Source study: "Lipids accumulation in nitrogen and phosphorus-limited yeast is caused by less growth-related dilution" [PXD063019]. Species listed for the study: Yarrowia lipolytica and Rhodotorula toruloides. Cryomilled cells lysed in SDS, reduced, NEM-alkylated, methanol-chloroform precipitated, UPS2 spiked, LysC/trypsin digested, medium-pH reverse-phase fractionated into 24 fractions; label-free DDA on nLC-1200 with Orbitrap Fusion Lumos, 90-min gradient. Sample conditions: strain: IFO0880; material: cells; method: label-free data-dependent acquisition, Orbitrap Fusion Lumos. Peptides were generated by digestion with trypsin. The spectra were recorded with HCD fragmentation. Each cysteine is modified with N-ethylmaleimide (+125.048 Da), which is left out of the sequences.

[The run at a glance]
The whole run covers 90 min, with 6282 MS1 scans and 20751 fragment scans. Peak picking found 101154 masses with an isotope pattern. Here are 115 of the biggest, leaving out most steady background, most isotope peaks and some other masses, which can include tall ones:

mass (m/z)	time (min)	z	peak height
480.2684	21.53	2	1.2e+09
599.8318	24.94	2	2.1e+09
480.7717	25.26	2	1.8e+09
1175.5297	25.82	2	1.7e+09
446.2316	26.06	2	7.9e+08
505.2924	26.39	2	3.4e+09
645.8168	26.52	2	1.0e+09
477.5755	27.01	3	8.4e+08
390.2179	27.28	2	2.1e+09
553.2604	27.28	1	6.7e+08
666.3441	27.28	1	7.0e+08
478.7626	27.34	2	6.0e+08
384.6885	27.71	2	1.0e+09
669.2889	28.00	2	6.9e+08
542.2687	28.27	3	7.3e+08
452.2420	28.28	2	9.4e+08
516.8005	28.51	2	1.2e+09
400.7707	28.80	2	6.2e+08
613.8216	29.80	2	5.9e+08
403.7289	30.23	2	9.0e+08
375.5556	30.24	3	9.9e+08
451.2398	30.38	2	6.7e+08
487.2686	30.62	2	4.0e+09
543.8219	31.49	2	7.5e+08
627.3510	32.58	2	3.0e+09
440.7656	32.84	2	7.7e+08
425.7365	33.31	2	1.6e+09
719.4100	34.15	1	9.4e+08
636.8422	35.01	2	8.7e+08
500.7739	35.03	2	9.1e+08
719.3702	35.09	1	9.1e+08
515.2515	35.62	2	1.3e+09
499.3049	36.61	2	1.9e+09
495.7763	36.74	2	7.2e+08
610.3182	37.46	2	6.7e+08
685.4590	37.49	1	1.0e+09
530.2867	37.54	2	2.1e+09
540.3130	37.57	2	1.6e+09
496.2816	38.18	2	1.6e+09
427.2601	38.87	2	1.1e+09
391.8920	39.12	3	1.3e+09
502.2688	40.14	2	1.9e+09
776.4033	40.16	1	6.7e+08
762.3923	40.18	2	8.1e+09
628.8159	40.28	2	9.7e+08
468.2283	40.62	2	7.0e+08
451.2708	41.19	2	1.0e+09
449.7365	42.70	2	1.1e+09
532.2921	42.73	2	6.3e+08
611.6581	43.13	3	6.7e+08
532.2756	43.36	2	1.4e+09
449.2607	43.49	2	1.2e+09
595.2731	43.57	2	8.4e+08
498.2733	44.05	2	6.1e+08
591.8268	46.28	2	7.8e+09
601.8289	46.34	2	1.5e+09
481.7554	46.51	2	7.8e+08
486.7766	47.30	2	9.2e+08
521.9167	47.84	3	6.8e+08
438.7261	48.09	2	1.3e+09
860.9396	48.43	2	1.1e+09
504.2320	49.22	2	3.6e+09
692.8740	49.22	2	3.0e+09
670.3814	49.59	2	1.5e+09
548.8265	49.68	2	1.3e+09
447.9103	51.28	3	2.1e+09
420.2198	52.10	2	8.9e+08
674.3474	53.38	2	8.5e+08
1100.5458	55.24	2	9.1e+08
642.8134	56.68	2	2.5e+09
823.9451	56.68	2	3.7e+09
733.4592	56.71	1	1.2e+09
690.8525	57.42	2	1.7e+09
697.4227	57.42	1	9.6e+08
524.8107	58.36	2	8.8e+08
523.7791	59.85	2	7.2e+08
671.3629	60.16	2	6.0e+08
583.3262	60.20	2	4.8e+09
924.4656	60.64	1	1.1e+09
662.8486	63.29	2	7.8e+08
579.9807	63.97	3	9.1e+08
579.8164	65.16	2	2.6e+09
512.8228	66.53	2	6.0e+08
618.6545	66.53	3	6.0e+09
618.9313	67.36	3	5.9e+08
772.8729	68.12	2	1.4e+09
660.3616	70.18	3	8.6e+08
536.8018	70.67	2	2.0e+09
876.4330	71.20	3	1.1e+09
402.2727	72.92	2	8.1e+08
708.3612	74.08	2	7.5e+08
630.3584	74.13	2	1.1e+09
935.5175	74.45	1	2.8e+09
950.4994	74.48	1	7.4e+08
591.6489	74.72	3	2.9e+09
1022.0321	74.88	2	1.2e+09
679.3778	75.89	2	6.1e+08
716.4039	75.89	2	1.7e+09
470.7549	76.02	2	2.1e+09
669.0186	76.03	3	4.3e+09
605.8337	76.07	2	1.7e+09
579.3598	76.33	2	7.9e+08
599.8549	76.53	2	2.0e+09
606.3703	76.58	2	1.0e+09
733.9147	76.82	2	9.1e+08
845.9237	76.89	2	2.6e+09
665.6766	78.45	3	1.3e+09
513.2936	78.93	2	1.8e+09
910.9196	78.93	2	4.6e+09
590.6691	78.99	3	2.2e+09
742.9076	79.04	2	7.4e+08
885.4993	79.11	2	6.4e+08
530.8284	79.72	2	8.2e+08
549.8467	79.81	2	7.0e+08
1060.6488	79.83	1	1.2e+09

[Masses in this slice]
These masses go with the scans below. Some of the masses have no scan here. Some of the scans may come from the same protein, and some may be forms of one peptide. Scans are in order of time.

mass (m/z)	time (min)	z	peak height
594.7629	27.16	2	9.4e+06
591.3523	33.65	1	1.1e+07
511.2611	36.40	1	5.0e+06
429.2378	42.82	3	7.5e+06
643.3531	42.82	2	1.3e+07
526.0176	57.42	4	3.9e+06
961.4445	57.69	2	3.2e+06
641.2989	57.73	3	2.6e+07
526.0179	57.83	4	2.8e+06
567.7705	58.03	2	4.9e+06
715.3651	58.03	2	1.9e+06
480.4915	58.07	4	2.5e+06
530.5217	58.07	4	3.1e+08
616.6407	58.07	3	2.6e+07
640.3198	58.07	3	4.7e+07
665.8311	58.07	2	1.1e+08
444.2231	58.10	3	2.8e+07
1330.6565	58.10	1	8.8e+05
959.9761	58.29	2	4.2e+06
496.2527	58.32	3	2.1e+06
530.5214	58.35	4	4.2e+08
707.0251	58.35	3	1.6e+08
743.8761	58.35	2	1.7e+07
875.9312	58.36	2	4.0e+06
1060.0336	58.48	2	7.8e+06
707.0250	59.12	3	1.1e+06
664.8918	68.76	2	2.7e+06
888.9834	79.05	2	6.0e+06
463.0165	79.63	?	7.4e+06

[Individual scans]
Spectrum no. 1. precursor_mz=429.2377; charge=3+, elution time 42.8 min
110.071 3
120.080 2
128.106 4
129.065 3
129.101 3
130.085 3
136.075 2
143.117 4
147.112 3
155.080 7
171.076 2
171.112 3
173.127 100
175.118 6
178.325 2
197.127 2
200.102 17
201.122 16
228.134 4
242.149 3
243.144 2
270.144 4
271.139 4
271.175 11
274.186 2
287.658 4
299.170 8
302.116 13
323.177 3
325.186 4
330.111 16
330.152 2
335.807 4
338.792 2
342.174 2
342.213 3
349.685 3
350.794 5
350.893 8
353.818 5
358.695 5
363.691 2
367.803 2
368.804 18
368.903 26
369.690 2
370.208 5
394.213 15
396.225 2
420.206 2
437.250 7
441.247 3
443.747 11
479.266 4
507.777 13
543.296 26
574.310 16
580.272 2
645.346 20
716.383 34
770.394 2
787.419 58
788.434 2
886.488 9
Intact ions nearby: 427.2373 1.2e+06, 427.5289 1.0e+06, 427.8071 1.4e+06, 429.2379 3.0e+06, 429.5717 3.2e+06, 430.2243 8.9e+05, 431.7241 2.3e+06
Peak annotations:
- y1, 175.118
- y2, 274.186
- y3, 437.250
- y4, 574.310
- y4++, 287.658
- y5, 645.346
- y5++, 323.177
- y6, 716.383
- y6++, 358.695
- y7, 787.419
- y7++, 394.213
- y8, 886.488
- y8++, 443.747
- y9++, 479.266
- y10++, 507.777
- y11++, 543.296
- b2, 201.122
- y7-NH3, 770.394
- a2, 173.127
- internal-AG, 129.065
- internal-AV-CO, 143.117
- internal-AV, 171.112
- internal-AGA, 200.102
- internal-GAV, 228.134
- internal-IAG, 242.149
- internal-AGAV, 299.170
- immonium H, 110.071
- immonium Y, 136.075
ID: SIAGAVAAAHYVR [secure]
Protein: fructose-bisphosphate aldolase (FGENESH: predicted gene_7.294, A0A0K3CGG0)

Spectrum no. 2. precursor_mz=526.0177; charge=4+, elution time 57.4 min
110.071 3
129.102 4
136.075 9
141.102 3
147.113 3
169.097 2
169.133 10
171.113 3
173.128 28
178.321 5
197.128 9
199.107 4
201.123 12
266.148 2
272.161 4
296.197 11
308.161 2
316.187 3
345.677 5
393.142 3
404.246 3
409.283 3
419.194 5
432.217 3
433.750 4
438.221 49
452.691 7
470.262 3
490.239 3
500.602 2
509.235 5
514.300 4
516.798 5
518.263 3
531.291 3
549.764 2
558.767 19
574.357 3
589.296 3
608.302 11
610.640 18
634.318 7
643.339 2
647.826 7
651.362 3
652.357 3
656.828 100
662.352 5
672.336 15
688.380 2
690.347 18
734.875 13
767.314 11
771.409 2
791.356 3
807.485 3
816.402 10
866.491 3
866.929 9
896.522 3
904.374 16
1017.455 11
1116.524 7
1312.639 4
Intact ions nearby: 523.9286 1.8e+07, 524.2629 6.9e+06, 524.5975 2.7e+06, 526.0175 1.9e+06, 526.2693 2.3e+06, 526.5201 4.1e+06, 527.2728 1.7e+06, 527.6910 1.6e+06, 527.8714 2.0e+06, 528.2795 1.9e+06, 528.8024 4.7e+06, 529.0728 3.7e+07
Peak annotations:
- y1, 147.113
- y6, 767.314
- y7, 904.374
- y7++, 452.691
- y8, 1017.455
- y8++, 509.235
- y9, 1116.524
- y9++, 558.767
- y10++, 608.302
- y11, 1312.639
- y11++, 656.828
- y11+++, 438.221
- y13++, 734.875
- y14++, 816.402
- y15++, 866.929
- y16+++, 610.640
- y17+++, 634.318
- b2, 201.123
- b3, 272.161
- b5, 470.262
- b7, 690.347
- y1-H2O, 129.102
- y9-H2O++, 549.764
- y11-H2O++, 647.826
- b7-H2O, 672.336
- b8-H2O, 771.409
- a2, 173.128
- a7, 662.352
- internal-AP-CO, 141.102
- internal-AP, 169.097
- internal-VP-CO, 169.133
- internal-PT-CO, 171.113
- internal-VP, 197.128
- internal-PT, 199.107
- internal-VPV, 296.197
- internal-PVVL, 409.283
- internal-PTYG, 419.194
- internal-PTYGV, 518.263
- immonium H, 110.071
- immonium Y, 136.075
ID: SIAPTYGVPVVLHSD(-h2o)HCAK [uncertain]; else SIAPTYGVPVVLHS(-h2o)DHCAK [uncertain]
The doubt is over which residue is modified.
Protein: fructose-bisphosphate aldolase (FGENESH: predicted gene_7.294, A0A0K3CGG0)

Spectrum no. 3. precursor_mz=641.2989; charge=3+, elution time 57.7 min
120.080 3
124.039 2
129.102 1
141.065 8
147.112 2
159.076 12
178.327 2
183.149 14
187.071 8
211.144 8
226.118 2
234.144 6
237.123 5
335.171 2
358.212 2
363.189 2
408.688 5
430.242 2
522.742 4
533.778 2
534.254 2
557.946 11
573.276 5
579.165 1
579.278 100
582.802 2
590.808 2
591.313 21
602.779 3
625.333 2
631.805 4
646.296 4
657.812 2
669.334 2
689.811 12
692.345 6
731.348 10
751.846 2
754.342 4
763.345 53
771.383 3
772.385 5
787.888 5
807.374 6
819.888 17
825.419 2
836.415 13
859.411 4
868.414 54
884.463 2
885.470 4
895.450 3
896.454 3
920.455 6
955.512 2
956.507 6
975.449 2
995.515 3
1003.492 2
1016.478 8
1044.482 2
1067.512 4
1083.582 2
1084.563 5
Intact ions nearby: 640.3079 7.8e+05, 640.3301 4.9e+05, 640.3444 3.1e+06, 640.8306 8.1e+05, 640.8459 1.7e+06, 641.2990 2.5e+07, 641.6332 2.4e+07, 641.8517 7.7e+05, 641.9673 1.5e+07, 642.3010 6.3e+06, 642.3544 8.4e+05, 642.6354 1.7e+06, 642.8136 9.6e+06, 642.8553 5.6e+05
Peak annotations:
- y1, 147.112
- y2, 234.144
- y3, 363.189
- y6, 692.345
- y7, 807.374
- y8, 920.455
- y9++, 534.254
- y10++, 602.779
- y11++, 646.296
- y12++, 689.811
- y13++, 763.345
- y14++, 819.888
- y15++, 868.414
- y15+++, 579.278
- b2, 187.071
- y1-H2O, 129.102
- y9-CH4SO, 1003.492
- y12-CH4SO++, 657.812
- y13-CH4SO++, 731.348
- y13-H2O++, 754.342
- y14-CH4SO++, 787.888
- y15-CH4SO++, 836.415
- y15-H2O++, 859.411
- a2, 159.076
- internal-PL-CO, 183.149
- internal-PL, 211.144
- internal-PLF, 358.212
- internal-PLFSSH, 669.334
- immonium F, 120.080
ID: GEPLFSSHM(ox)LDLSEESK [secure]
Protein: fructose-bisphosphate aldolase (FGENESH: predicted gene_7.294, A0A0K3CGG0)

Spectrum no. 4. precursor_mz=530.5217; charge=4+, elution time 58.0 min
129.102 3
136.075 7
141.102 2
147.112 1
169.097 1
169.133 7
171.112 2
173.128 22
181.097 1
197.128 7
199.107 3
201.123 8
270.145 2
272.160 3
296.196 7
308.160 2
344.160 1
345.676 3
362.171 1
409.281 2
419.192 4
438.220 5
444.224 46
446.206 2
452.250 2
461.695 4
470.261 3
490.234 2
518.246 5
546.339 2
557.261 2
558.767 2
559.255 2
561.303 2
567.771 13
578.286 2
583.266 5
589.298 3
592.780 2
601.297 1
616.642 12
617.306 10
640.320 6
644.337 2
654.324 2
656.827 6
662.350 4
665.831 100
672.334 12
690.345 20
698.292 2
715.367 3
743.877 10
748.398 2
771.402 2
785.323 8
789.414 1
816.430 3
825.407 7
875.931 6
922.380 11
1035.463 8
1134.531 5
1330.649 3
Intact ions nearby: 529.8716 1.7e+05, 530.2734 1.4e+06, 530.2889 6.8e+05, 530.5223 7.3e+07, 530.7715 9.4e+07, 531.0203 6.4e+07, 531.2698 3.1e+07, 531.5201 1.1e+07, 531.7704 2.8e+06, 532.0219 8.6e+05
Peak annotations:
- y1, 147.112
- y3, 446.206
- y4, 583.266
- y5, 698.292
- y6, 785.323
- y7, 922.380
- y7++, 461.695
- y8, 1035.463
- y9, 1134.531
- y9++, 567.771
- y10++, 617.306
- y11, 1330.649
- y11++, 665.831
- y11+++, 444.224
- y12++, 715.367
- y13++, 743.877
- y14++, 825.407
- y15++, 875.931
- y16+++, 616.642
- y17+++, 640.320
- b2, 201.123
- b3, 272.160
- b5, 470.261
- b7, 690.345
- b8, 789.414
- y1-H2O, 129.102
- y9-H2O++, 558.767
- y9-NH3++, 559.255
- y11-H2O++, 656.827
- b5-H2O, 452.250
- b7-H2O, 672.334
- b8-H2O, 771.402
- a2, 173.128
- a7, 662.350
- internal-AP-CO, 141.102
- internal-AP, 169.097
- internal-VP-CO, 169.133
- internal-PT-CO, 171.112
- internal-PT-H2O, 181.097
- internal-VP, 197.128
- internal-PT, 199.107
- internal-APT, 270.145
- internal-VPV, 296.196
- internal-PTY-H2O, 344.160
- internal-PTY, 362.171
- internal-PVVL, 409.281
- internal-PTYG, 419.192
- internal-PVVLH, 546.339
- immonium Y, 136.075
ID: SIAPTYGVPVVLHSDHCAK [secure]
Protein: fructose-bisphosphate aldolase (FGENESH: predicted gene_7.294, A0A0K3CGG0)

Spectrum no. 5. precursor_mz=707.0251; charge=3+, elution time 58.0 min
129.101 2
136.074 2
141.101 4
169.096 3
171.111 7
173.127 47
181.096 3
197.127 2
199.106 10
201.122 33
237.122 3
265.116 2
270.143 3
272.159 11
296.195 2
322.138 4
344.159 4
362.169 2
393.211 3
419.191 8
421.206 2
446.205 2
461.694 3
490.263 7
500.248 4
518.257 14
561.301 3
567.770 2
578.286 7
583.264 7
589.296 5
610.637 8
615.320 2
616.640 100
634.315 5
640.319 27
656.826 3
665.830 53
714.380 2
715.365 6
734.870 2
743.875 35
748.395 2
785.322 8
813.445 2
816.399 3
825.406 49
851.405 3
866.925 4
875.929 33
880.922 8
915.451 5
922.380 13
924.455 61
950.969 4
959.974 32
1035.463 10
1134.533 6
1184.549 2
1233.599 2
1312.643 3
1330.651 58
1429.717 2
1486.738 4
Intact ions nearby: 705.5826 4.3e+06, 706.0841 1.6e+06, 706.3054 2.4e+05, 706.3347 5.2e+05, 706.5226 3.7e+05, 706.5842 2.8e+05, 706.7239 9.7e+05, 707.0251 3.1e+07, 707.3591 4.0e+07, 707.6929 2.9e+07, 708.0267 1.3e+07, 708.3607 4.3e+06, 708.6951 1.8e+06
Same neutral mass as scan 4, at another charge and at about the same time. Recurring here: scan 4's y11, y11++, y12++, y13++, y14++, y15++, y16+++ and y17+++.
Peak annotations:
- y3, 446.205
- y4, 583.264
- y6, 785.322
- y7, 922.380
- y7++, 461.694
- y8, 1035.463
- y9, 1134.533
- y9++, 567.770
- y10, 1233.599
- y11, 1330.651
- y11++, 665.830
- y12, 1429.717
- y12++, 715.365
- y13, 1486.738
- y13++, 743.875
- y14++, 825.406
- y15++, 875.929
- y16++, 924.455
- y16+++, 616.640
- y17++, 959.974
- y17+++, 640.319
- b2, 201.122
- b3, 272.159
- y1-H2O, 129.101
- y11-H2O, 1312.643
- y11-H2O++, 656.826
- y13-H2O++, 734.870
- y14-H2O++, 816.399
- y15-H2O++, 866.925
- y16-H2O++, 915.451
- y17-H2O++, 950.969
- a2, 173.127
- internal-AP-CO, 141.101
- internal-AP, 169.096
- internal-PT-CO, 171.111
- internal-PT-H2O, 181.096
- internal-VP, 197.127
- internal-PT, 199.106
- internal-TY-CO, 237.122
- internal-TY, 265.116
- internal-APT, 270.143
- internal-VPV, 296.195
- internal-TYG, 322.138
- internal-PTY-H2O, 344.159
- internal-PTY, 362.169
- internal-PTYG, 419.191
- internal-TYGV, 421.206
- internal-PTYGV, 518.257
- immonium Y, 136.074
ID: SIAPTYGVPVVLHSDHCAK [secure]
Protein: fructose-bisphosphate aldolase (FGENESH: predicted gene_7.294, A0A0K3CGG0)

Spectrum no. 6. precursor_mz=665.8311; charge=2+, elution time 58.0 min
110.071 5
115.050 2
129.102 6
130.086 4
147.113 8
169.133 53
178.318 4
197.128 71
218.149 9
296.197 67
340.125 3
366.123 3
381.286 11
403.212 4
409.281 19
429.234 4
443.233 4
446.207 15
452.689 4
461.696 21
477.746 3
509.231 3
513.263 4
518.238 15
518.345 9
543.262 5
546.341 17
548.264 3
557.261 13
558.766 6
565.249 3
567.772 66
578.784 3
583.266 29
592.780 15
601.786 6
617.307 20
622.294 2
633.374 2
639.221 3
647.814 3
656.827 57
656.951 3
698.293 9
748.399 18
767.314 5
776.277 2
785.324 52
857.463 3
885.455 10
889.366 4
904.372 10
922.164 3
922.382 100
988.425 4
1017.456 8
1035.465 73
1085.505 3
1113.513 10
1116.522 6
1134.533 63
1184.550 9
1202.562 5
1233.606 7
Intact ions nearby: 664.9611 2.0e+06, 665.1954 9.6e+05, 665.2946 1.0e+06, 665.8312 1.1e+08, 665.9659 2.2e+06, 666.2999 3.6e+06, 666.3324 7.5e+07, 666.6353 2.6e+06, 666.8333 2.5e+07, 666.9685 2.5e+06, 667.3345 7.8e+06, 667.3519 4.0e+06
Compared with scan 5, the neutral mass is about 788.41 Da lighter. Shared peaks include that scan's y4, y6, y7, y7++, y8, y9, y9++ and y10.
Peak annotations:
- y1, 147.113
- y2, 218.149
- y3, 446.207
- y4, 583.266
- y5, 698.293
- y6, 785.324
- y7, 922.382
- y7++, 461.696
- y8, 1035.465
- y8++, 518.238
- y9, 1134.533
- y9++, 567.772
- y10, 1233.606
- y10++, 617.307
- b2, 197.128
- b3, 296.197
- b4, 409.281
- b5, 546.341
- b6, 633.374
- b7, 748.399
- b8, 885.455
- b8++, 443.233
- b9, 1113.513
- b9++, 557.261
- b10, 1184.550
- b10++, 592.780
- y1-H2O, 129.102
- y1-NH3, 130.086
- y6-H2O, 767.314
- y7-H2O, 904.372
- y7-H2O++, 452.689
- y8-H2O, 1017.456
- y8-H2O++, 509.231
- y9-H2O, 1116.522
- y9-H2O++, 558.766
- a2, 169.133
- a4, 381.286
- a5, 518.345
- a8, 857.463
- precursor-H2O++, 656.827
- internal-HSD, 340.125
- internal-HC, 366.123
- immonium H, 110.071
ID: PVVLHSDHCAK [secure]
Protein: fructose-bisphosphate aldolase (FGENESH: predicted gene_7.294, A0A0K3CGG0)

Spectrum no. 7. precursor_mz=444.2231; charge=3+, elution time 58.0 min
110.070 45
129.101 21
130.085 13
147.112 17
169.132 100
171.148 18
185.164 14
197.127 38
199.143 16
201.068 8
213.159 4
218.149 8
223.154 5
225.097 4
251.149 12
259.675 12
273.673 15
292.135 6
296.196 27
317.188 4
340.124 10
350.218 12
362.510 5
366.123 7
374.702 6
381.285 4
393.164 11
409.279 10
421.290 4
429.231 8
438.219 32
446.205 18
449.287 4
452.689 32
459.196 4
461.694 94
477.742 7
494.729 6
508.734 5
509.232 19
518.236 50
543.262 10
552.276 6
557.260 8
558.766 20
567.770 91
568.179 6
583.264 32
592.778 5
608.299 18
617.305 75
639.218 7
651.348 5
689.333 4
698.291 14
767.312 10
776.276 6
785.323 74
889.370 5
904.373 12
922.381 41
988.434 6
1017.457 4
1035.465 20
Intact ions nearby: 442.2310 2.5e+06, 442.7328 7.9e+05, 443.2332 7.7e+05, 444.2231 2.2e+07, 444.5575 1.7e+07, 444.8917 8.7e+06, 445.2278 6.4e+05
Same neutral mass as scan 6, at another charge and at about the same time. Shared peaks include scan 6's y5, y6, y7, y7++, y8, y8++, y9++ and y10++.
Peak annotations:
- y1, 147.112
- y2, 218.149
- y3, 446.205
- y4, 583.264
- y4++, 292.135
- y5, 698.291
- y6, 785.323
- y6++, 393.164
- y7, 922.381
- y7++, 461.694
- y8, 1035.465
- y8++, 518.236
- y9++, 567.770
- y10++, 617.305
- b2, 197.127
- b3, 296.196
- b4, 409.279
- b5++, 273.673
- b6++, 317.188
- b7++, 374.702
- b9++, 557.260
- b10++, 592.778
- y1-H2O, 129.101
- y1-NH3, 130.085
- y6-H2O, 767.312
- y7-H2O, 904.373
- y7-H2O++, 452.689
- y8-H2O, 1017.457
- y8-H2O++, 509.232
- y9-H2O++, 558.766
- y10-H2O++, 608.299
- a2, 169.132
- a4, 381.285
- precursor-H2O+++, 438.219
- internal-VV-CO, 171.148
- internal-VL-CO, 185.164
- internal-VV, 199.143
- internal-VL, 213.159
- internal-LH-CO, 223.154
- internal-HS, 225.097
- internal-LH, 251.149
- internal-HSD, 340.124
- internal-VLH, 350.218
- internal-HC, 366.123
- internal-VVLH, 449.287
- internal-SDHC, 568.179
- immonium H, 110.070
ID: PVVLHSDHCAK [secure]
Protein: fructose-bisphosphate aldolase (FGENESH: predicted gene_7.294, A0A0K3CGG0)

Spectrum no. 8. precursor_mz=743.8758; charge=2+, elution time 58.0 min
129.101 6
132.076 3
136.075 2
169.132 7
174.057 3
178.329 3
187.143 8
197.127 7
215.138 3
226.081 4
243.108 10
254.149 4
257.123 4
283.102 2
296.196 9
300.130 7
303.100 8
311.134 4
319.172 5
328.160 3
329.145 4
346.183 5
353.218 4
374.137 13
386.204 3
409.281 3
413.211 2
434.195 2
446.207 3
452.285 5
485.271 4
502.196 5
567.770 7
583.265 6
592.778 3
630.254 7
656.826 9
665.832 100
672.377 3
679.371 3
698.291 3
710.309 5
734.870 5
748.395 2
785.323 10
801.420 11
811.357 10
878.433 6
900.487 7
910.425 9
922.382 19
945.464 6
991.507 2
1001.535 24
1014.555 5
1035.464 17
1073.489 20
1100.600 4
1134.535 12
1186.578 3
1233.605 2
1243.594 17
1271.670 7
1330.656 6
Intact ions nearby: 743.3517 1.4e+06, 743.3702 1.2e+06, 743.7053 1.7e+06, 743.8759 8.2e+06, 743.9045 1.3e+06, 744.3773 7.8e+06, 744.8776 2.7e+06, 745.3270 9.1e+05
Relative to scan 6, the neutral mass is about 156.09 Da heavier. Shared peaks include that scan's y4, y5, y6, y7, y8, y9, y9++ and y10. Shifted by that mass: scan 6's b2 to 353.218 (b4 here), b3 to 452.285 (b5 here).
Peak annotations:
- y3, 446.207
- y4, 583.265
- y5, 698.291
- y6, 785.323
- y7, 922.382
- y8, 1035.464
- y9, 1134.535
- y9++, 567.770
- y10, 1233.605
- y11, 1330.656
- y11++, 665.832
- b3, 254.149
- b4, 353.218
- b5, 452.285
- y11-H2O++, 656.826
- a2, 129.101
- precursor-H2O++, 734.870
- internal-VP-CO, 169.132
- internal-VP, 197.127
- internal-VPV, 296.196
- internal-PVVL, 409.281
ID: GVPVVLHSDHCAK [secure]
Protein: fructose-bisphosphate aldolase (FGENESH: predicted gene_7.294, A0A0K3CGG0)

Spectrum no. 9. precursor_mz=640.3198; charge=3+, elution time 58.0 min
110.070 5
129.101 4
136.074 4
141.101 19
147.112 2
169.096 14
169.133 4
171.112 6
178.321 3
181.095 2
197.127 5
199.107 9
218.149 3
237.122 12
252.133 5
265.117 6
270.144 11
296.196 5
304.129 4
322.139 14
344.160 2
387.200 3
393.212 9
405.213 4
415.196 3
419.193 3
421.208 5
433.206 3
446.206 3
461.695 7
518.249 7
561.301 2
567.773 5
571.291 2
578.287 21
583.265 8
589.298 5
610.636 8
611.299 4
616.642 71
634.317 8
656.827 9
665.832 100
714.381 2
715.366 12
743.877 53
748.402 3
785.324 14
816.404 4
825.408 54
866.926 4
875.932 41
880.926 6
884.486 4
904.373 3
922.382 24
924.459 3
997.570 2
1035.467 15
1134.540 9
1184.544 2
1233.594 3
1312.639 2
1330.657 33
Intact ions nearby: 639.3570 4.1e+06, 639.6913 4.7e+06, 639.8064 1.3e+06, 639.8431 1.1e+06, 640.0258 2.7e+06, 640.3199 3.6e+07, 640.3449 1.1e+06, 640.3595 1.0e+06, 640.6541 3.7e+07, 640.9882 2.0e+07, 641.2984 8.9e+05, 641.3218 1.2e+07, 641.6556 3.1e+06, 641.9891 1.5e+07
Relative to scan 5, this peptide measures about 200.12 Da lighter. Recurring here: that scan's y11, y11++, y12++, y13++, y14++, y15++, y16++ and y16+++.
Peak annotations:
- y1, 147.112
- y2, 218.149
- y3, 446.206
- y4, 583.265
- y6, 785.324
- y7, 922.382
- y7++, 461.695
- y8, 1035.467
- y9, 1134.540
- y9++, 567.773
- y10, 1233.594
- y11, 1330.657
- y11++, 665.832
- y12++, 715.366
- y13++, 743.877
- y14++, 825.408
- y15++, 875.932
- y16++, 924.459
- y16+++, 616.642
- b2, 169.096
- b3, 270.144
- b4, 433.206
- b6, 589.298
- b9, 884.486
- b10, 997.570
- y1-H2O, 129.101
- y7-H2O, 904.373
- y11-H2O, 1312.639
- y11-H2O++, 656.827
- y14-H2O++, 816.404
- y15-H2O++, 866.926
- b3-H2O, 252.133
- b4-H2O, 415.196
- b6-H2O, 571.291
- a2, 141.101
- a4, 405.213
- a6, 561.301
- precursor-H2O+++, 634.317
- internal-VP-CO, 169.133
- internal-PT-CO, 171.112
- internal-PT-H2O, 181.095
- internal-VP, 197.127
- internal-PT, 199.107
- internal-TY-CO, 237.122
- internal-TY, 265.117
- internal-VPV, 296.196
- internal-TYG-H2O, 304.129
- internal-TYG, 322.139
- internal-PTYG, 419.193
- internal-TYGV, 421.208
- immonium H, 110.070
- immonium Y, 136.074
ID: APTYGVPVVLHSDHCAK [secure]
Protein: fructose-bisphosphate aldolase (FGENESH: predicted gene_7.294, A0A0K3CGG0)

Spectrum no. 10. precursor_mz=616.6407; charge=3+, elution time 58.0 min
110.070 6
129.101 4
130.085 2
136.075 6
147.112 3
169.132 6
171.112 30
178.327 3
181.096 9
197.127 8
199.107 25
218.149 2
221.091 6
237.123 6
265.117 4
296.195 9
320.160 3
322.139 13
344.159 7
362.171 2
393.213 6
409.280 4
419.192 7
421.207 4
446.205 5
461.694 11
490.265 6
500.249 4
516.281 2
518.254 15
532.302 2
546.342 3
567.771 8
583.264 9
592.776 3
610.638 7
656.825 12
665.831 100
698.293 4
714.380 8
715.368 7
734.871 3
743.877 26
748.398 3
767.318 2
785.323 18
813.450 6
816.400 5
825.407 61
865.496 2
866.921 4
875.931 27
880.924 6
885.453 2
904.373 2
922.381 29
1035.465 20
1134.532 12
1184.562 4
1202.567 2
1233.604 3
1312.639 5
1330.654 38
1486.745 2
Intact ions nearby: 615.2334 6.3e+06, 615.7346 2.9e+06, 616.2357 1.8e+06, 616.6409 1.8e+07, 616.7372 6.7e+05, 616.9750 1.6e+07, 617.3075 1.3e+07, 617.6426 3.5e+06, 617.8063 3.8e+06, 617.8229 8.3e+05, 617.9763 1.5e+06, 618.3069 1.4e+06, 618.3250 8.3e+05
Compared with scan 9, the neutral mass is about 71.04 Da lighter. The two peak together, so the shorter may have broken off the longer in the ion source. Shared peaks include scan 9's y9++, y10, y11, y11++, y12++, y13++, y14++ and y15++. Moved by the same mass: scan 9's b3 to 199.107 (b2 here), b4 to 362.171 (b3 here), b9 to 813.450 (b8 here).
Peak annotations:
- y1, 147.112
- y2, 218.149
- y3, 446.205
- y4, 583.264
- y5, 698.293
- y6, 785.323
- y7, 922.381
- y7++, 461.694
- y8, 1035.465
- y9, 1134.532
- y9++, 567.771
- y10, 1233.604
- y11, 1330.654
- y11++, 665.831
- y12++, 715.368
- y13, 1486.745
- y13++, 743.877
- y14++, 825.407
- y15++, 875.931
- b2, 199.107
- b3, 362.171
- b4, 419.192
- b7, 714.380
- b8, 813.450
- b10++, 532.302
- y1-H2O, 129.101
- y1-NH3, 130.085
- y6-H2O, 767.318
- y7-H2O, 904.373
- y11-H2O, 1312.639
- y11-H2O++, 656.825
- y13-H2O++, 734.871
- y14-H2O++, 816.400
- y15-H2O++, 866.921
- b2-H2O, 181.096
- b3-H2O, 344.159
- b5-H2O, 500.249
- a2, 171.112
- precursor-H2O+++, 610.638
- internal-VP-CO, 169.132
- internal-VP, 197.127
- internal-YG, 221.091
- internal-TY-CO, 237.123
- internal-TY, 265.117
- internal-VPV, 296.195
- internal-YGV, 320.160
- internal-TYG, 322.139
- internal-PVVL, 409.280
- internal-TYGV, 421.207
- internal-PVVLH, 546.342
- immonium H, 110.070
- immonium Y, 136.075
ID: PTYGVPVVLHSDHCAK [secure]
Protein: fructose-bisphosphate aldolase (FGENESH: predicted gene_7.294, A0A0K3CGG0)

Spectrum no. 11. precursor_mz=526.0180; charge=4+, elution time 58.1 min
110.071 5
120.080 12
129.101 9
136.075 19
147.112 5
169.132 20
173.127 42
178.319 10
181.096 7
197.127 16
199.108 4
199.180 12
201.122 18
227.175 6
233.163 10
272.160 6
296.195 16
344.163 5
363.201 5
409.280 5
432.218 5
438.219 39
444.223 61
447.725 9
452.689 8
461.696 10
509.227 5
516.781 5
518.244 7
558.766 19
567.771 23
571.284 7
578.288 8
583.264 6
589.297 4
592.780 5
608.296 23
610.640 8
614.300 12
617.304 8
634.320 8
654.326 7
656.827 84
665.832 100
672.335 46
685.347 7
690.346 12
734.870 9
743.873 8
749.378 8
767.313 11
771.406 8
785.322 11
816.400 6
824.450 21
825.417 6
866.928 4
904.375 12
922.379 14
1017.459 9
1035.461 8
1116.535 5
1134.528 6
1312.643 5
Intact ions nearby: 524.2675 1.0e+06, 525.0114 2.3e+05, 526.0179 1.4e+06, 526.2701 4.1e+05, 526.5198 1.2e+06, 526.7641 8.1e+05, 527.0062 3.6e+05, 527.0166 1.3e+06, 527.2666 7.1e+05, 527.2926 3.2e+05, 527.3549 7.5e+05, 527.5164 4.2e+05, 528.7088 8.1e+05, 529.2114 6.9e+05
Peak annotations:
- y1, 147.112
- y4, 583.264
- y6, 785.322
- y7, 922.379
- y7++, 461.696
- y8, 1035.461
- y8++, 518.244
- y9, 1134.528
- y9++, 567.771
- y10++, 617.304
- y11++, 665.832
- y11+++, 444.223
- y13++, 743.873
- y14++, 825.417
- y15++, 866.928
- y15+++, 578.288
- y16+++, 610.640
- y17+++, 634.320
- b2, 201.122
- b3, 272.160
- b7, 672.335
- b8, 771.406
- y1-H2O, 129.101
- y6-H2O, 767.313
- y7-H2O, 904.375
- y7-H2O++, 452.689
- y8-H2O, 1017.459
- y8-H2O++, 509.227
- y9-H2O, 1116.535
- y9-H2O++, 558.766
- y10-H2O++, 608.296
- y11-H2O, 1312.643
- y11-H2O++, 656.827
- y13-H2O++, 734.870
- y14-H2O++, 816.400
- b7-H2O, 654.326
- a2, 173.127
- internal-VP-CO, 169.132
- internal-PT(-h2o), 181.096
- internal-VP, 197.127
- internal-VPV, 296.195
- internal-PVVL, 409.280
- immonium H, 110.071
- immonium Y, 136.075
ID: SIAPT(-h2o)YGVPVVLHSDHCAK [outside chance]; else SIAPTYGVPVVLHSD(-h2o)HCAK [outside chance]; else SIAPTYGVPVVLHS(-h2o)DHCAK [outside chance]
The doubt is over which residue is modified.
Protein: fructose-bisphosphate aldolase (FGENESH: predicted gene_7.294, A0A0K3CGG0), if the peptide is right

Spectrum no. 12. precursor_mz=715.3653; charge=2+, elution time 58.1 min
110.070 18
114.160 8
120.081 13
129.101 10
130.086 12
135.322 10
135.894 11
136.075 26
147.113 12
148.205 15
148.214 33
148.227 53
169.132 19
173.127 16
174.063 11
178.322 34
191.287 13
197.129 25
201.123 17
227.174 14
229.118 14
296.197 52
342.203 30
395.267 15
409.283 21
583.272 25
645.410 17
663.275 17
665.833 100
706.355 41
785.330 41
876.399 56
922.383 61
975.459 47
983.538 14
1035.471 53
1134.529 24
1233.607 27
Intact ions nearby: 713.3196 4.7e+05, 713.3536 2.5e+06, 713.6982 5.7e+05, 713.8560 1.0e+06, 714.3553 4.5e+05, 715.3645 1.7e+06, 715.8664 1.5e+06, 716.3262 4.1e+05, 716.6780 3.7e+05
Relative to scan 8, this peptide measures about 57.02 Da lighter. Shared peaks include that scan's y4, y6, y7, y8, y9, y10 and y11++. Moved by the same mass: scan 8's b3 to 197.129 (b2 here), b4 to 296.197 (b3 here), b5 to 395.267 (b4 here).
Peak annotations:
- y1, 147.113
- y4, 583.272
- y6, 785.330
- y7, 922.383
- y8, 1035.471
- y9, 1134.529
- y10, 1233.607
- y11++, 665.833
- b2, 197.129
- b3, 296.197
- b4, 395.267
- b6, 645.410
- y1-H2O, 129.101
- y1-NH3, 130.086
- y2-NH3, 201.123
- a2, 169.132
- precursor-H2O++, 706.355
- internal-PVVL, 409.283
- immonium H, 110.070
ID: VPVVLHSDHCAK [secure]
Protein: fructose-bisphosphate aldolase (FGENESH: predicted gene_7.294, A0A0K3CGG0)

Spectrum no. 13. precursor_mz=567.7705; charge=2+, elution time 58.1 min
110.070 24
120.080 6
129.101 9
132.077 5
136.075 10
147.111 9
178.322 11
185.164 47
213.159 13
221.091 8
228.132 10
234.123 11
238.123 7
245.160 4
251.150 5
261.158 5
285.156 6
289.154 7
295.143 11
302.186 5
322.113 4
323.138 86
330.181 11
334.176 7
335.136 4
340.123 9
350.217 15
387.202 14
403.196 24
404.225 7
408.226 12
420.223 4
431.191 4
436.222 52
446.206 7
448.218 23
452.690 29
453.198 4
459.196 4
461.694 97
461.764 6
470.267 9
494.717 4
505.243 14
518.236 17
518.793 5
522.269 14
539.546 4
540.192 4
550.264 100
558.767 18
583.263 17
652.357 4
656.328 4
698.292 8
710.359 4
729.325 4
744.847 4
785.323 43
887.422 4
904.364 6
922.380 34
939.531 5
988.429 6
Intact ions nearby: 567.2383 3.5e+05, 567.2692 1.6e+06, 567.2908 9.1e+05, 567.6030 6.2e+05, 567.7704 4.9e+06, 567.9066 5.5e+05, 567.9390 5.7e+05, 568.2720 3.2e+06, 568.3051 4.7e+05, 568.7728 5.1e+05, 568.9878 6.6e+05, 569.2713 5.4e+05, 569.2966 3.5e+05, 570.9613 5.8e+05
Relative to scan 7, this peptide measures about 196.12 Da lighter. Recurring here: scan 7's y1, y3, y4, y5, y6, y7, y7++ and y8++. Moved by the same mass, divided by the ion's charge: that scan's b4 to 213.159 (b2 here), b9++ to 459.196 (b7++ here), b10++ to 494.717 (b8++ here).
Peak annotations:
- y1, 147.111
- y3, 446.206
- y4, 583.263
- y5, 698.292
- y6, 785.323
- y7, 922.380
- y7++, 461.694
- y8++, 518.236
- b2, 213.159
- b3, 350.217
- b7++, 459.196
- b8, 988.429
- b8++, 494.717
- y1-H2O, 129.101
- y7-H2O, 904.364
- y7-H2O++, 452.690
- a2, 185.164
- precursor-H2O++, 558.767
- internal-LH, 251.150
- internal-HSD-H2O, 322.113
- internal-HSD, 340.123
- immonium H, 110.070
ID: VLHSDHCAK [secure]
Protein: fructose-bisphosphate aldolase (FGENESH: predicted gene_7.294, A0A0K3CGG0)

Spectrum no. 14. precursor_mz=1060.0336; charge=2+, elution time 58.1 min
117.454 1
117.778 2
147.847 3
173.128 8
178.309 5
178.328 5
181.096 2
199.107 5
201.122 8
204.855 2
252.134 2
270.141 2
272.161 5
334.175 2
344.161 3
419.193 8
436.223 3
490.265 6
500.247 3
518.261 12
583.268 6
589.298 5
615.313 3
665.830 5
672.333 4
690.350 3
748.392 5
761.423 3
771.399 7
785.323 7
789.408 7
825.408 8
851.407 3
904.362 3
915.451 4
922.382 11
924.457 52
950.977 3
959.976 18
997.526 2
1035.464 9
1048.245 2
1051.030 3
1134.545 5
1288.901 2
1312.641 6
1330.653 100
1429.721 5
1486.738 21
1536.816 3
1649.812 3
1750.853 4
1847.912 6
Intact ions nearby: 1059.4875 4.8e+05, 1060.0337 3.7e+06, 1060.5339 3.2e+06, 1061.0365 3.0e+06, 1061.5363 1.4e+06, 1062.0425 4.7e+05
Same neutral mass as scan 5, at another charge and at about the same time. Recurring here: that scan's y9, y11, y11++, y12, y13, y14++, y16++ and y17++.
Peak annotations:
- y4, 583.268
- y6, 785.323
- y7, 922.382
- y8, 1035.464
- y9, 1134.545
- y11, 1330.653
- y11++, 665.830
- y12, 1429.721
- y13, 1486.738
- y14, 1649.812
- y14++, 825.408
- y15, 1750.853
- y16, 1847.912
- y16++, 924.457
- y17++, 959.976
- b2, 201.122
- b3, 272.161
- b7, 690.350
- b8, 789.408
- b15, 1536.816
- y7-H2O, 904.362
- y11-H2O, 1312.641
- y16-H2O++, 915.451
- y17-H2O++, 950.977
- b6-H2O, 615.313
- b7-H2O, 672.333
- b8-H2O, 771.399
- a2, 173.128
- a8, 761.423
- precursor-H2O++, 1051.030
- internal-PT-H2O, 181.096
- internal-PT, 199.107
- internal-PTYG, 419.193
- internal-PTYGV, 518.261
ID: SIAPTYGVPVVLHSDHCAK [secure]
Protein: fructose-bisphosphate aldolase (FGENESH: predicted gene_7.294, A0A0K3CGG0)

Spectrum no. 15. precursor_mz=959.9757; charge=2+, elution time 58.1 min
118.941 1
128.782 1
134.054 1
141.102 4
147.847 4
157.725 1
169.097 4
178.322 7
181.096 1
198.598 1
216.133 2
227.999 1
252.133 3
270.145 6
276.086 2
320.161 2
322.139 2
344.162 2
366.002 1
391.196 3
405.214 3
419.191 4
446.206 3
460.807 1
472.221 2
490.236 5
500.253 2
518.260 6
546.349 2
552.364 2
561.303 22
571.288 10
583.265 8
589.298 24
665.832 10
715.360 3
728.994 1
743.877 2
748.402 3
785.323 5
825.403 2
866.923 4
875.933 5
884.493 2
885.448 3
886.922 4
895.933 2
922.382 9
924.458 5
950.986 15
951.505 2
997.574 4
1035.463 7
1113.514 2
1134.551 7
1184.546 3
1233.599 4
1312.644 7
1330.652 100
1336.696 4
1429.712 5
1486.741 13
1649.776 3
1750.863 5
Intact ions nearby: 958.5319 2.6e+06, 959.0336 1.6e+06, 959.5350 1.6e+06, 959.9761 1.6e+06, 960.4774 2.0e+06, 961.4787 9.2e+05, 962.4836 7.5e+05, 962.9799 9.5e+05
Same neutral mass as scan 9, at another charge and at about the same time. Shared peaks include that scan's y10, y11, y11++, y12++, y13++, y14++, y15++ and y16++.
Peak annotations:
- y3, 446.206
- y4, 583.265
- y6, 785.323
- y7, 922.382
- y8, 1035.463
- y9, 1134.551
- y10, 1233.599
- y11, 1330.652
- y11++, 665.832
- y12, 1429.712
- y12++, 715.360
- y13, 1486.741
- y13++, 743.877
- y14++, 825.403
- y15, 1750.863
- y15++, 875.933
- y16++, 924.458
- b2, 169.097
- b3, 270.145
- b5, 490.236
- b6, 589.298
- b9, 884.493
- b10, 997.574
- b13, 1336.696
- b16++, 886.922
- y11-H2O, 1312.644
- y15-H2O++, 866.923
- b3-H2O, 252.133
- b5-H2O, 472.221
- b6-H2O, 571.288
- a2, 141.102
- a6, 561.303
- precursor-H2O++, 950.986
- internal-YGV, 320.161
- internal-TYG, 322.139
- internal-PTYG, 419.191
- internal-PTYGV, 518.260
ID: APTYGVPVVLHSDHCAK [secure]
Protein: fructose-bisphosphate aldolase (FGENESH: predicted gene_7.294, A0A0K3CGG0)

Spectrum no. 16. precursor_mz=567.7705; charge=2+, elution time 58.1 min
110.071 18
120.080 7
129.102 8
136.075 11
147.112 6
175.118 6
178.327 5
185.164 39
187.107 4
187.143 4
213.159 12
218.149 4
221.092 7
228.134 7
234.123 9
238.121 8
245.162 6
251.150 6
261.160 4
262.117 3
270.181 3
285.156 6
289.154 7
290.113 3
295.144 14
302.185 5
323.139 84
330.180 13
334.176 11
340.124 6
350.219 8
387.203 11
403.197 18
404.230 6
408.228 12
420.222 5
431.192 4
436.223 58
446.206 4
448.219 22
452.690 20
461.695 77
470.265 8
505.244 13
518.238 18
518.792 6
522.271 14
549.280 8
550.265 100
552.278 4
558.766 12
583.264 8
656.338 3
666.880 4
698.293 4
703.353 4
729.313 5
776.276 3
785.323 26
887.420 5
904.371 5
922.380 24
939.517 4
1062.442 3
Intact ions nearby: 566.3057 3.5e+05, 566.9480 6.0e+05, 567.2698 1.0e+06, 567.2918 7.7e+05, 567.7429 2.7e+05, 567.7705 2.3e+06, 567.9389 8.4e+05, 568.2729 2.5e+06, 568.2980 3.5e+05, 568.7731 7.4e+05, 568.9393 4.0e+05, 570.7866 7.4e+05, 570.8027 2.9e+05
The same precursor as scan 13 and at about the same time. Shared peaks include that scan's y1, y3, y4, y5, y6, y7, y7++ and y8++.
Peak annotations:
- y1, 147.112
- y2, 218.149
- y3, 446.206
- y4, 583.264
- y5, 698.293
- y6, 785.323
- y7, 922.380
- y7++, 461.695
- y8++, 518.238
- b2, 213.159
- b3, 350.219
- b5, 552.278
- y1-H2O, 129.102
- y7-H2O, 904.371
- y7-H2O++, 452.690
- a2, 185.164
- precursor-H2O++, 558.766
- internal-HSD, 340.124
- immonium H, 110.071
ID: VLHSDHCAK [secure]
Protein: fructose-bisphosphate aldolase (FGENESH: predicted gene_7.294, A0A0K3CGG0)

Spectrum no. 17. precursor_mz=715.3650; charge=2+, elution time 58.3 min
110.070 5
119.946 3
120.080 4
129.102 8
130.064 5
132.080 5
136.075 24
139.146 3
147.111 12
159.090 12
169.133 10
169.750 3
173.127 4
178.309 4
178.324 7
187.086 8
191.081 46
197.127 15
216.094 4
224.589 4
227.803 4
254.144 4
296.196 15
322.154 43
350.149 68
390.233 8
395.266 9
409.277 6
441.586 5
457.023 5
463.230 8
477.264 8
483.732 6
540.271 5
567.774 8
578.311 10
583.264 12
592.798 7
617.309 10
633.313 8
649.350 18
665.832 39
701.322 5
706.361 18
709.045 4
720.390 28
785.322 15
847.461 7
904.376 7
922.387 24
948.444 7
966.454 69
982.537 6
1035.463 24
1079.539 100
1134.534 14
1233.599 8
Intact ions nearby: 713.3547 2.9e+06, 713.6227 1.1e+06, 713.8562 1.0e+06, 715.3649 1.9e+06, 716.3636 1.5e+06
The same precursor as scan 12 and at about the same time. The peaks in common include scan 12's y1, y4, y6, y7, y8, y9, y10 and y11++.
Peak annotations:
- y1, 147.111
- y4, 583.264
- y6, 785.322
- y7, 922.387
- y8, 1035.463
- y9, 1134.534
- y9++, 567.774
- y10, 1233.599
- y10++, 617.309
- y11++, 665.832
- b2, 197.127
- b3, 296.196
- b4, 395.266
- b8, 847.461
- y1-H2O, 129.102
- y7-H2O, 904.376
- b11-H2O++, 633.313
- a2, 169.133
- precursor-H2O++, 706.361
- internal-PVVL, 409.277
- immonium H, 110.070
ID: VPVVLHSDHCAK [secure]
Protein: fructose-bisphosphate aldolase (FGENESH: predicted gene_7.294, A0A0K3CGG0)

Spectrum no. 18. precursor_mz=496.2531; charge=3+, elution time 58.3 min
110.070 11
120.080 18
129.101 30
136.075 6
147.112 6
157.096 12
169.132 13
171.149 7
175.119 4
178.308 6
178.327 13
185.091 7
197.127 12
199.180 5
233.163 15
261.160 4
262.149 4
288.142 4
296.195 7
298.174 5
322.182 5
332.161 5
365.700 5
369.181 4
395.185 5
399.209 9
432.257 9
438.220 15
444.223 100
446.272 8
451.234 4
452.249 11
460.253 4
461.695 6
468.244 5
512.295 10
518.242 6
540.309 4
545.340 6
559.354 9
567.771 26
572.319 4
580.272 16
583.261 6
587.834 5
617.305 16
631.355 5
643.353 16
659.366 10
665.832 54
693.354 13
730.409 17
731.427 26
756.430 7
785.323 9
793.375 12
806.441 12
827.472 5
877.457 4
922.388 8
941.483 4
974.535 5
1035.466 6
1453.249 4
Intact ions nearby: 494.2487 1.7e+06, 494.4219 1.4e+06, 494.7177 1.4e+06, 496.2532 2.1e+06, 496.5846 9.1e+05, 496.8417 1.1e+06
The same neutral mass as scan 8, at another charge and at about the same time. Shared peaks include that scan's y4, y6, y7, y8, y9++ and y11++.
Peak annotations:
- y1, 147.112
- y4, 583.261
- y6, 785.323
- y7, 922.388
- y7++, 461.695
- y8, 1035.466
- y8++, 518.242
- y9++, 567.771
- y10++, 617.305
- y11++, 665.832
- y11+++, 444.223
- b2, 157.096
- a2, 129.101
- internal-VPV, 296.195
- immonium H, 110.070
ID: GVPVVLHSDHCAK [secure]
Protein: fructose-bisphosphate aldolase (FGENESH: predicted gene_7.294, A0A0K3CGG0)

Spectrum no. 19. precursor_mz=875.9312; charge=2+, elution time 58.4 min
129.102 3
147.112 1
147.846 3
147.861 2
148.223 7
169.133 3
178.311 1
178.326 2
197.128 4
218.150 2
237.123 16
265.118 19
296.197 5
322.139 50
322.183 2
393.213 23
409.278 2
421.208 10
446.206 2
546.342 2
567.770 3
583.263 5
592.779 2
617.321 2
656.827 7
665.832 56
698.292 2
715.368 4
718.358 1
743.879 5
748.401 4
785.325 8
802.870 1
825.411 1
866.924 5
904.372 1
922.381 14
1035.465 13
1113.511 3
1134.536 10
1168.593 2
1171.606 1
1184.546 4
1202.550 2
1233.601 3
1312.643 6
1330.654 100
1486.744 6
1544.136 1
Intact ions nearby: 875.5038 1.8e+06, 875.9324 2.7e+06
Against scan 10, the neutral mass is about 97.05 Da lighter. Shared peaks include that scan's y9++, y10, y11, y11++, y12++, y13, y13++ and y14++. Shifted by that mass: that scan's b3 to 265.118 (b2 here), b4 to 322.139 (b3 here), b7 to 617.321 (b6 here).
Peak annotations:
- y1, 147.112
- y2, 218.150
- y3, 446.206
- y4, 583.263
- y5, 698.292
- y6, 785.325
- y7, 922.381
- y8, 1035.465
- y9, 1134.536
- y9++, 567.770
- y10, 1233.601
- y11, 1330.654
- y11++, 665.832
- y12++, 715.368
- y13, 1486.744
- y13++, 743.879
- y14++, 825.411
- b2, 265.118
- b3, 322.139
- b4, 421.208
- b6, 617.321
- b11, 1168.593
- b14++, 802.870
- y1-H2O, 129.102
- y7-H2O, 904.372
- y11-H2O, 1312.643
- y11-H2O++, 656.827
- a2, 237.123
- a4, 393.213
- precursor-H2O++, 866.924
- internal-VP-CO, 169.133
- internal-VP, 197.128
- internal-VPV, 296.197
- internal-PVVL, 409.278
- internal-PVVLH, 546.342
ID: TYGVPVVLHSDHCAK [secure]
Protein: fructose-bisphosphate aldolase (FGENESH: predicted gene_7.294, A0A0K3CGG0)

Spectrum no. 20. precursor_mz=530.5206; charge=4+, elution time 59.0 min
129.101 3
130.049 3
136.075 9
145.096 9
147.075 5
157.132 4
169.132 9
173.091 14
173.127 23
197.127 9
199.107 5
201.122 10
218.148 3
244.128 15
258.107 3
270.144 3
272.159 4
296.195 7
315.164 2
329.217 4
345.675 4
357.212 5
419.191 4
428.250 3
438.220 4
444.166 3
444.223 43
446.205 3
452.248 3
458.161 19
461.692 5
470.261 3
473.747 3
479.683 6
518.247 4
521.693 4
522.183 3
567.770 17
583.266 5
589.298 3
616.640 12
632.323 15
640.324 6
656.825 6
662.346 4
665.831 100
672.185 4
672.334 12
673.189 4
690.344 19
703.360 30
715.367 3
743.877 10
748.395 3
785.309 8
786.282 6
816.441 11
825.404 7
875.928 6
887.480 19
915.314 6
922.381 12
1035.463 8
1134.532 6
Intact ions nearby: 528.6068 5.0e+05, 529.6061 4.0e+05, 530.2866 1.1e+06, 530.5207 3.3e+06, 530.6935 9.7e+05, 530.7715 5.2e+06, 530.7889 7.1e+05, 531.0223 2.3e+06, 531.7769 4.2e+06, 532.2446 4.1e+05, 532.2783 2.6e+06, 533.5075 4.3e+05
Same neutral mass as scan 5, at another charge. Shared peaks include that scan's y9++, y11++, y12++, y13++, y14++, y15++, y16+++ and y17+++.
Peak annotations:
- y2, 218.148
- y3, 446.205
- y4, 583.266
- y7, 922.381
- y7++, 461.692
- y8, 1035.463
- y9, 1134.532
- y9++, 567.770
- y11++, 665.831
- y11+++, 444.223
- y12++, 715.367
- y13++, 743.877
- y14++, 825.404
- y15++, 875.928
- y16+++, 616.640
- y17+++, 640.324
- b2, 201.122
- b3, 272.159
- b5, 470.261
- b7, 690.344
- y1-H2O, 129.101
- y11-H2O++, 656.825
- b5-H2O, 452.248
- b7-H2O, 672.334
- a2, 173.127
- a7, 662.346
- internal-VP-CO, 169.132
- internal-VP, 197.127
- internal-PT, 199.107
- internal-APT, 270.144
- internal-VPV, 296.195
- internal-PTYG, 419.191
- immonium Y, 136.075
ID: SIAPTYGVPVVLHSDHCAK [secure]
Protein: fructose-bisphosphate aldolase (FGENESH: predicted gene_7.294, A0A0K3CGG0)

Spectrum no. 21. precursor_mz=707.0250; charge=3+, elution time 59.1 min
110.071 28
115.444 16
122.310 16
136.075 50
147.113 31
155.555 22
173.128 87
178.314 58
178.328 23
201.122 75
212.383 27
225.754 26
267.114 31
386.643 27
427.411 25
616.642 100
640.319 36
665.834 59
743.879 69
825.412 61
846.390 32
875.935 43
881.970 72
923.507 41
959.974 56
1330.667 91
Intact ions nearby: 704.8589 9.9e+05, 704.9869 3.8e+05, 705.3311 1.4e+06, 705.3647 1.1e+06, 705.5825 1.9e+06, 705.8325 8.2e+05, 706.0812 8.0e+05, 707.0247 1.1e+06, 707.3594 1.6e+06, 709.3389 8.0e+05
Same neutral mass as scan 20, at another charge and at about the same time. Shared peaks include scan 20's b2, y11++, y13++, y14++, y15++, y16+++ and y17+++.
Peak annotations:
- y1, 147.113
- y11, 1330.667
- y11++, 665.834
- y13++, 743.879
- y14++, 825.412
- y15++, 875.935
- y16+++, 616.642
- y17++, 959.974
- y17+++, 640.319
- b2, 201.122
- a2, 173.128
- immonium H, 110.071
- immonium Y, 136.075
ID: SIAPTYGVPVVLHSDHCAK [probable]
Protein: fructose-bisphosphate aldolase (FGENESH: predicted gene_7.294, A0A0K3CGG0)

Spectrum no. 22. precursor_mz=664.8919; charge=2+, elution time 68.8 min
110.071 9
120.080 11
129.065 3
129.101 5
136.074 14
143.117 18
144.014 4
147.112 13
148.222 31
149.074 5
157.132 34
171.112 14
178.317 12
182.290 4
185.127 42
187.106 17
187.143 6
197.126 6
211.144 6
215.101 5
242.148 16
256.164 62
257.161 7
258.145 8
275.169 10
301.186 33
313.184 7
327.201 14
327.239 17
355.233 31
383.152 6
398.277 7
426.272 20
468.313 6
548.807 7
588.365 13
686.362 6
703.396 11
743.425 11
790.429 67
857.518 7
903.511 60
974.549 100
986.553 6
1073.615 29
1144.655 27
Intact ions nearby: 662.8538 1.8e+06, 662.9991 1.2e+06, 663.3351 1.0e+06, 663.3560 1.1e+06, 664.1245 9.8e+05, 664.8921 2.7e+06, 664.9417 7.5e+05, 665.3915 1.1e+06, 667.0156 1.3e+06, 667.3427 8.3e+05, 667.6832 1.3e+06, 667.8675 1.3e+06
Peak annotations:
- y1, 147.112
- y2, 275.169
- y5, 588.365
- y6, 703.396
- y7, 790.429
- y8, 903.511
- y9, 974.549
- y10, 1073.615
- y11, 1144.655
- b2, 185.127
- b3, 256.164
- b4, 355.233
- b5, 426.272
- y1-H2O, 129.101
- y2-H2O, 257.161
- y2-NH3, 258.145
- y6-NH3, 686.362
- a2, 157.132
- a4, 327.239
- a5, 398.277
- internal-AV-CO, 143.117
- internal-AV, 171.112
- internal-IQ, 242.148
ID: ALAVALSDSLIQK [secure]
Protein: fructose-bisphosphate aldolase (FGENESH: predicted gene_7.294, A0A0K3CGG0)

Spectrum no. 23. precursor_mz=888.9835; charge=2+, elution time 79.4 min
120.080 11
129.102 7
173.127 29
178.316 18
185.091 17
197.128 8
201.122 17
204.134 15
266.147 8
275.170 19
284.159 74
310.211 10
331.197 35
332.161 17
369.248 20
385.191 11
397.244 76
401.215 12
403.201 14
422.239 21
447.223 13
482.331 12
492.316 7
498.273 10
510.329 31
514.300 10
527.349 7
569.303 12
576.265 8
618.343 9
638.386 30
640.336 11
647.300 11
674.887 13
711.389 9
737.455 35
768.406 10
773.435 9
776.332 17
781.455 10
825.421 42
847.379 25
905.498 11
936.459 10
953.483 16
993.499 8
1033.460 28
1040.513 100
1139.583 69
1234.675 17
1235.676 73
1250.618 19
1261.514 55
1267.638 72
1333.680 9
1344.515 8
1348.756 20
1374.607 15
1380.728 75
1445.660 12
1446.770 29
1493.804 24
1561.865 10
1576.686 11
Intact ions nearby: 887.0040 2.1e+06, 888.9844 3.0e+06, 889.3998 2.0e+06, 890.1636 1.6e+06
Peak annotations:
- y2, 204.134
- y3, 275.170
- y4, 422.239
- y5, 569.303
- y6, 640.336
- y7, 711.389
- y8, 768.406
- y9, 825.421
- y10, 953.483
- y11, 1040.513
- y12, 1139.583
- y13, 1267.638
- y14, 1380.728
- y15, 1493.804
- b2, 185.091
- b3, 284.159
- b4, 397.244
- b5, 510.329
- b6, 638.386
- b7, 737.455
- y1-H2O, 129.102
- y10-NH3, 936.459
- y13-NH3, 1250.618
- b3-H2O, 266.147
- b5-H2O, 492.316
- a4, 369.248
- a5, 482.331
- internal-PV, 197.128
- internal-PVI, 310.211
- immonium F, 120.080
ID: SPVIIQVSQGGAAFFAGK [secure]
Protein: fructose-bisphosphate aldolase (FGENESH: predicted gene_7.294, A0A0K3CGG0)
Apparently also in the isolation window: SIMALCWAEAENGEK/2 at m/z 888.90, with b2 201.122, b3 332.161, b4 403.201, y5 576.265, y6 647.300, y8 847.379, y9 1033.460, y10 1261.514

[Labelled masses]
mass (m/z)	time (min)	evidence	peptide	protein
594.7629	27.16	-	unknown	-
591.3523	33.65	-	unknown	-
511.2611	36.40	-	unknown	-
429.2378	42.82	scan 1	SIAGAVAAAHYVR	fructose-bisphosphate aldolase (A0A0K3CGG0)
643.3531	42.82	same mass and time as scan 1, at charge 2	SIAGAVAAAHYVR	fructose-bisphosphate aldolase (A0A0K3CGG0)
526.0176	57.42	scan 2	SIAPTYGVPVVLHSD(-h2o)HCAK (site uncertain)	fructose-bisphosphate aldolase (A0A0K3CGG0)
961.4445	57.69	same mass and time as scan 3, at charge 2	GEPLFSSHM(ox)LDLSEESK	fructose-bisphosphate aldolase (A0A0K3CGG0)
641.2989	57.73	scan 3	GEPLFSSHM(ox)LDLSEESK	fructose-bisphosphate aldolase (A0A0K3CGG0)
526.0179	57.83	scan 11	SIAPT(-h2o)YGVPVVLHSDHCAK (only a guess)	fructose-bisphosphate aldolase (A0A0K3CGG0), if the peptide is right
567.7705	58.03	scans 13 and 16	VLHSDHCAK	fructose-bisphosphate aldolase (A0A0K3CGG0)
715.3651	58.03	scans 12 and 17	VPVVLHSDHCAK	fructose-bisphosphate aldolase (A0A0K3CGG0)
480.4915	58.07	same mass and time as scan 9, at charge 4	APTYGVPVVLHSDHCAK	fructose-bisphosphate aldolase (A0A0K3CGG0)
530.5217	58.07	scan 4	SIAPTYGVPVVLHSDHCAK	fructose-bisphosphate aldolase (A0A0K3CGG0)
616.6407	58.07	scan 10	PTYGVPVVLHSDHCAK	fructose-bisphosphate aldolase (A0A0K3CGG0)
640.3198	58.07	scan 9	APTYGVPVVLHSDHCAK	fructose-bisphosphate aldolase (A0A0K3CGG0)
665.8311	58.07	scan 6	PVVLHSDHCAK	fructose-bisphosphate aldolase (A0A0K3CGG0)
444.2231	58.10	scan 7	PVVLHSDHCAK	fructose-bisphosphate aldolase (A0A0K3CGG0)
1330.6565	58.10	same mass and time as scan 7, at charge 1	PVVLHSDHCAK	fructose-bisphosphate aldolase (A0A0K3CGG0)
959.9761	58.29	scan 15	APTYGVPVVLHSDHCAK	fructose-bisphosphate aldolase (A0A0K3CGG0)
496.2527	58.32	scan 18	GVPVVLHSDHCAK	fructose-bisphosphate aldolase (A0A0K3CGG0)
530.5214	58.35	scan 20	SIAPTYGVPVVLHSDHCAK	fructose-bisphosphate aldolase (A0A0K3CGG0)
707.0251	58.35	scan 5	SIAPTYGVPVVLHSDHCAK	fructose-bisphosphate aldolase (A0A0K3CGG0)
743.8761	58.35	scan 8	GVPVVLHSDHCAK	fructose-bisphosphate aldolase (A0A0K3CGG0)
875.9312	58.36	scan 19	TYGVPVVLHSDHCAK	fructose-bisphosphate aldolase (A0A0K3CGG0)
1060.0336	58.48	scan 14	SIAPTYGVPVVLHSDHCAK	fructose-bisphosphate aldolase (A0A0K3CGG0)
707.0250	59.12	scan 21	SIAPTYGVPVVLHSDHCAK	fructose-bisphosphate aldolase (A0A0K3CGG0)
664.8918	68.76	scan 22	ALAVALSDSLIQK	fructose-bisphosphate aldolase (A0A0K3CGG0)
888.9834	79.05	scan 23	SPVIIQVSQGGAAFFAGK	fructose-bisphosphate aldolase (A0A0K3CGG0)
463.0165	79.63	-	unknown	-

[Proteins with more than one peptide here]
- Scans 1, 2, 3, 4, 5, 6, 7, 8, 9, 10, 12, 13, 14, 15, 16, 17, 18, 19, 20, 21, 22 and 23: 12 peptides of fructose-bisphosphate aldolase (FGENESH: predicted gene_7.294, A0A0K3CGG0). These scans cover residues 126-138, 401-418, 428-459 and 480-496 of its 705 residues. Scan 11 may belong here too.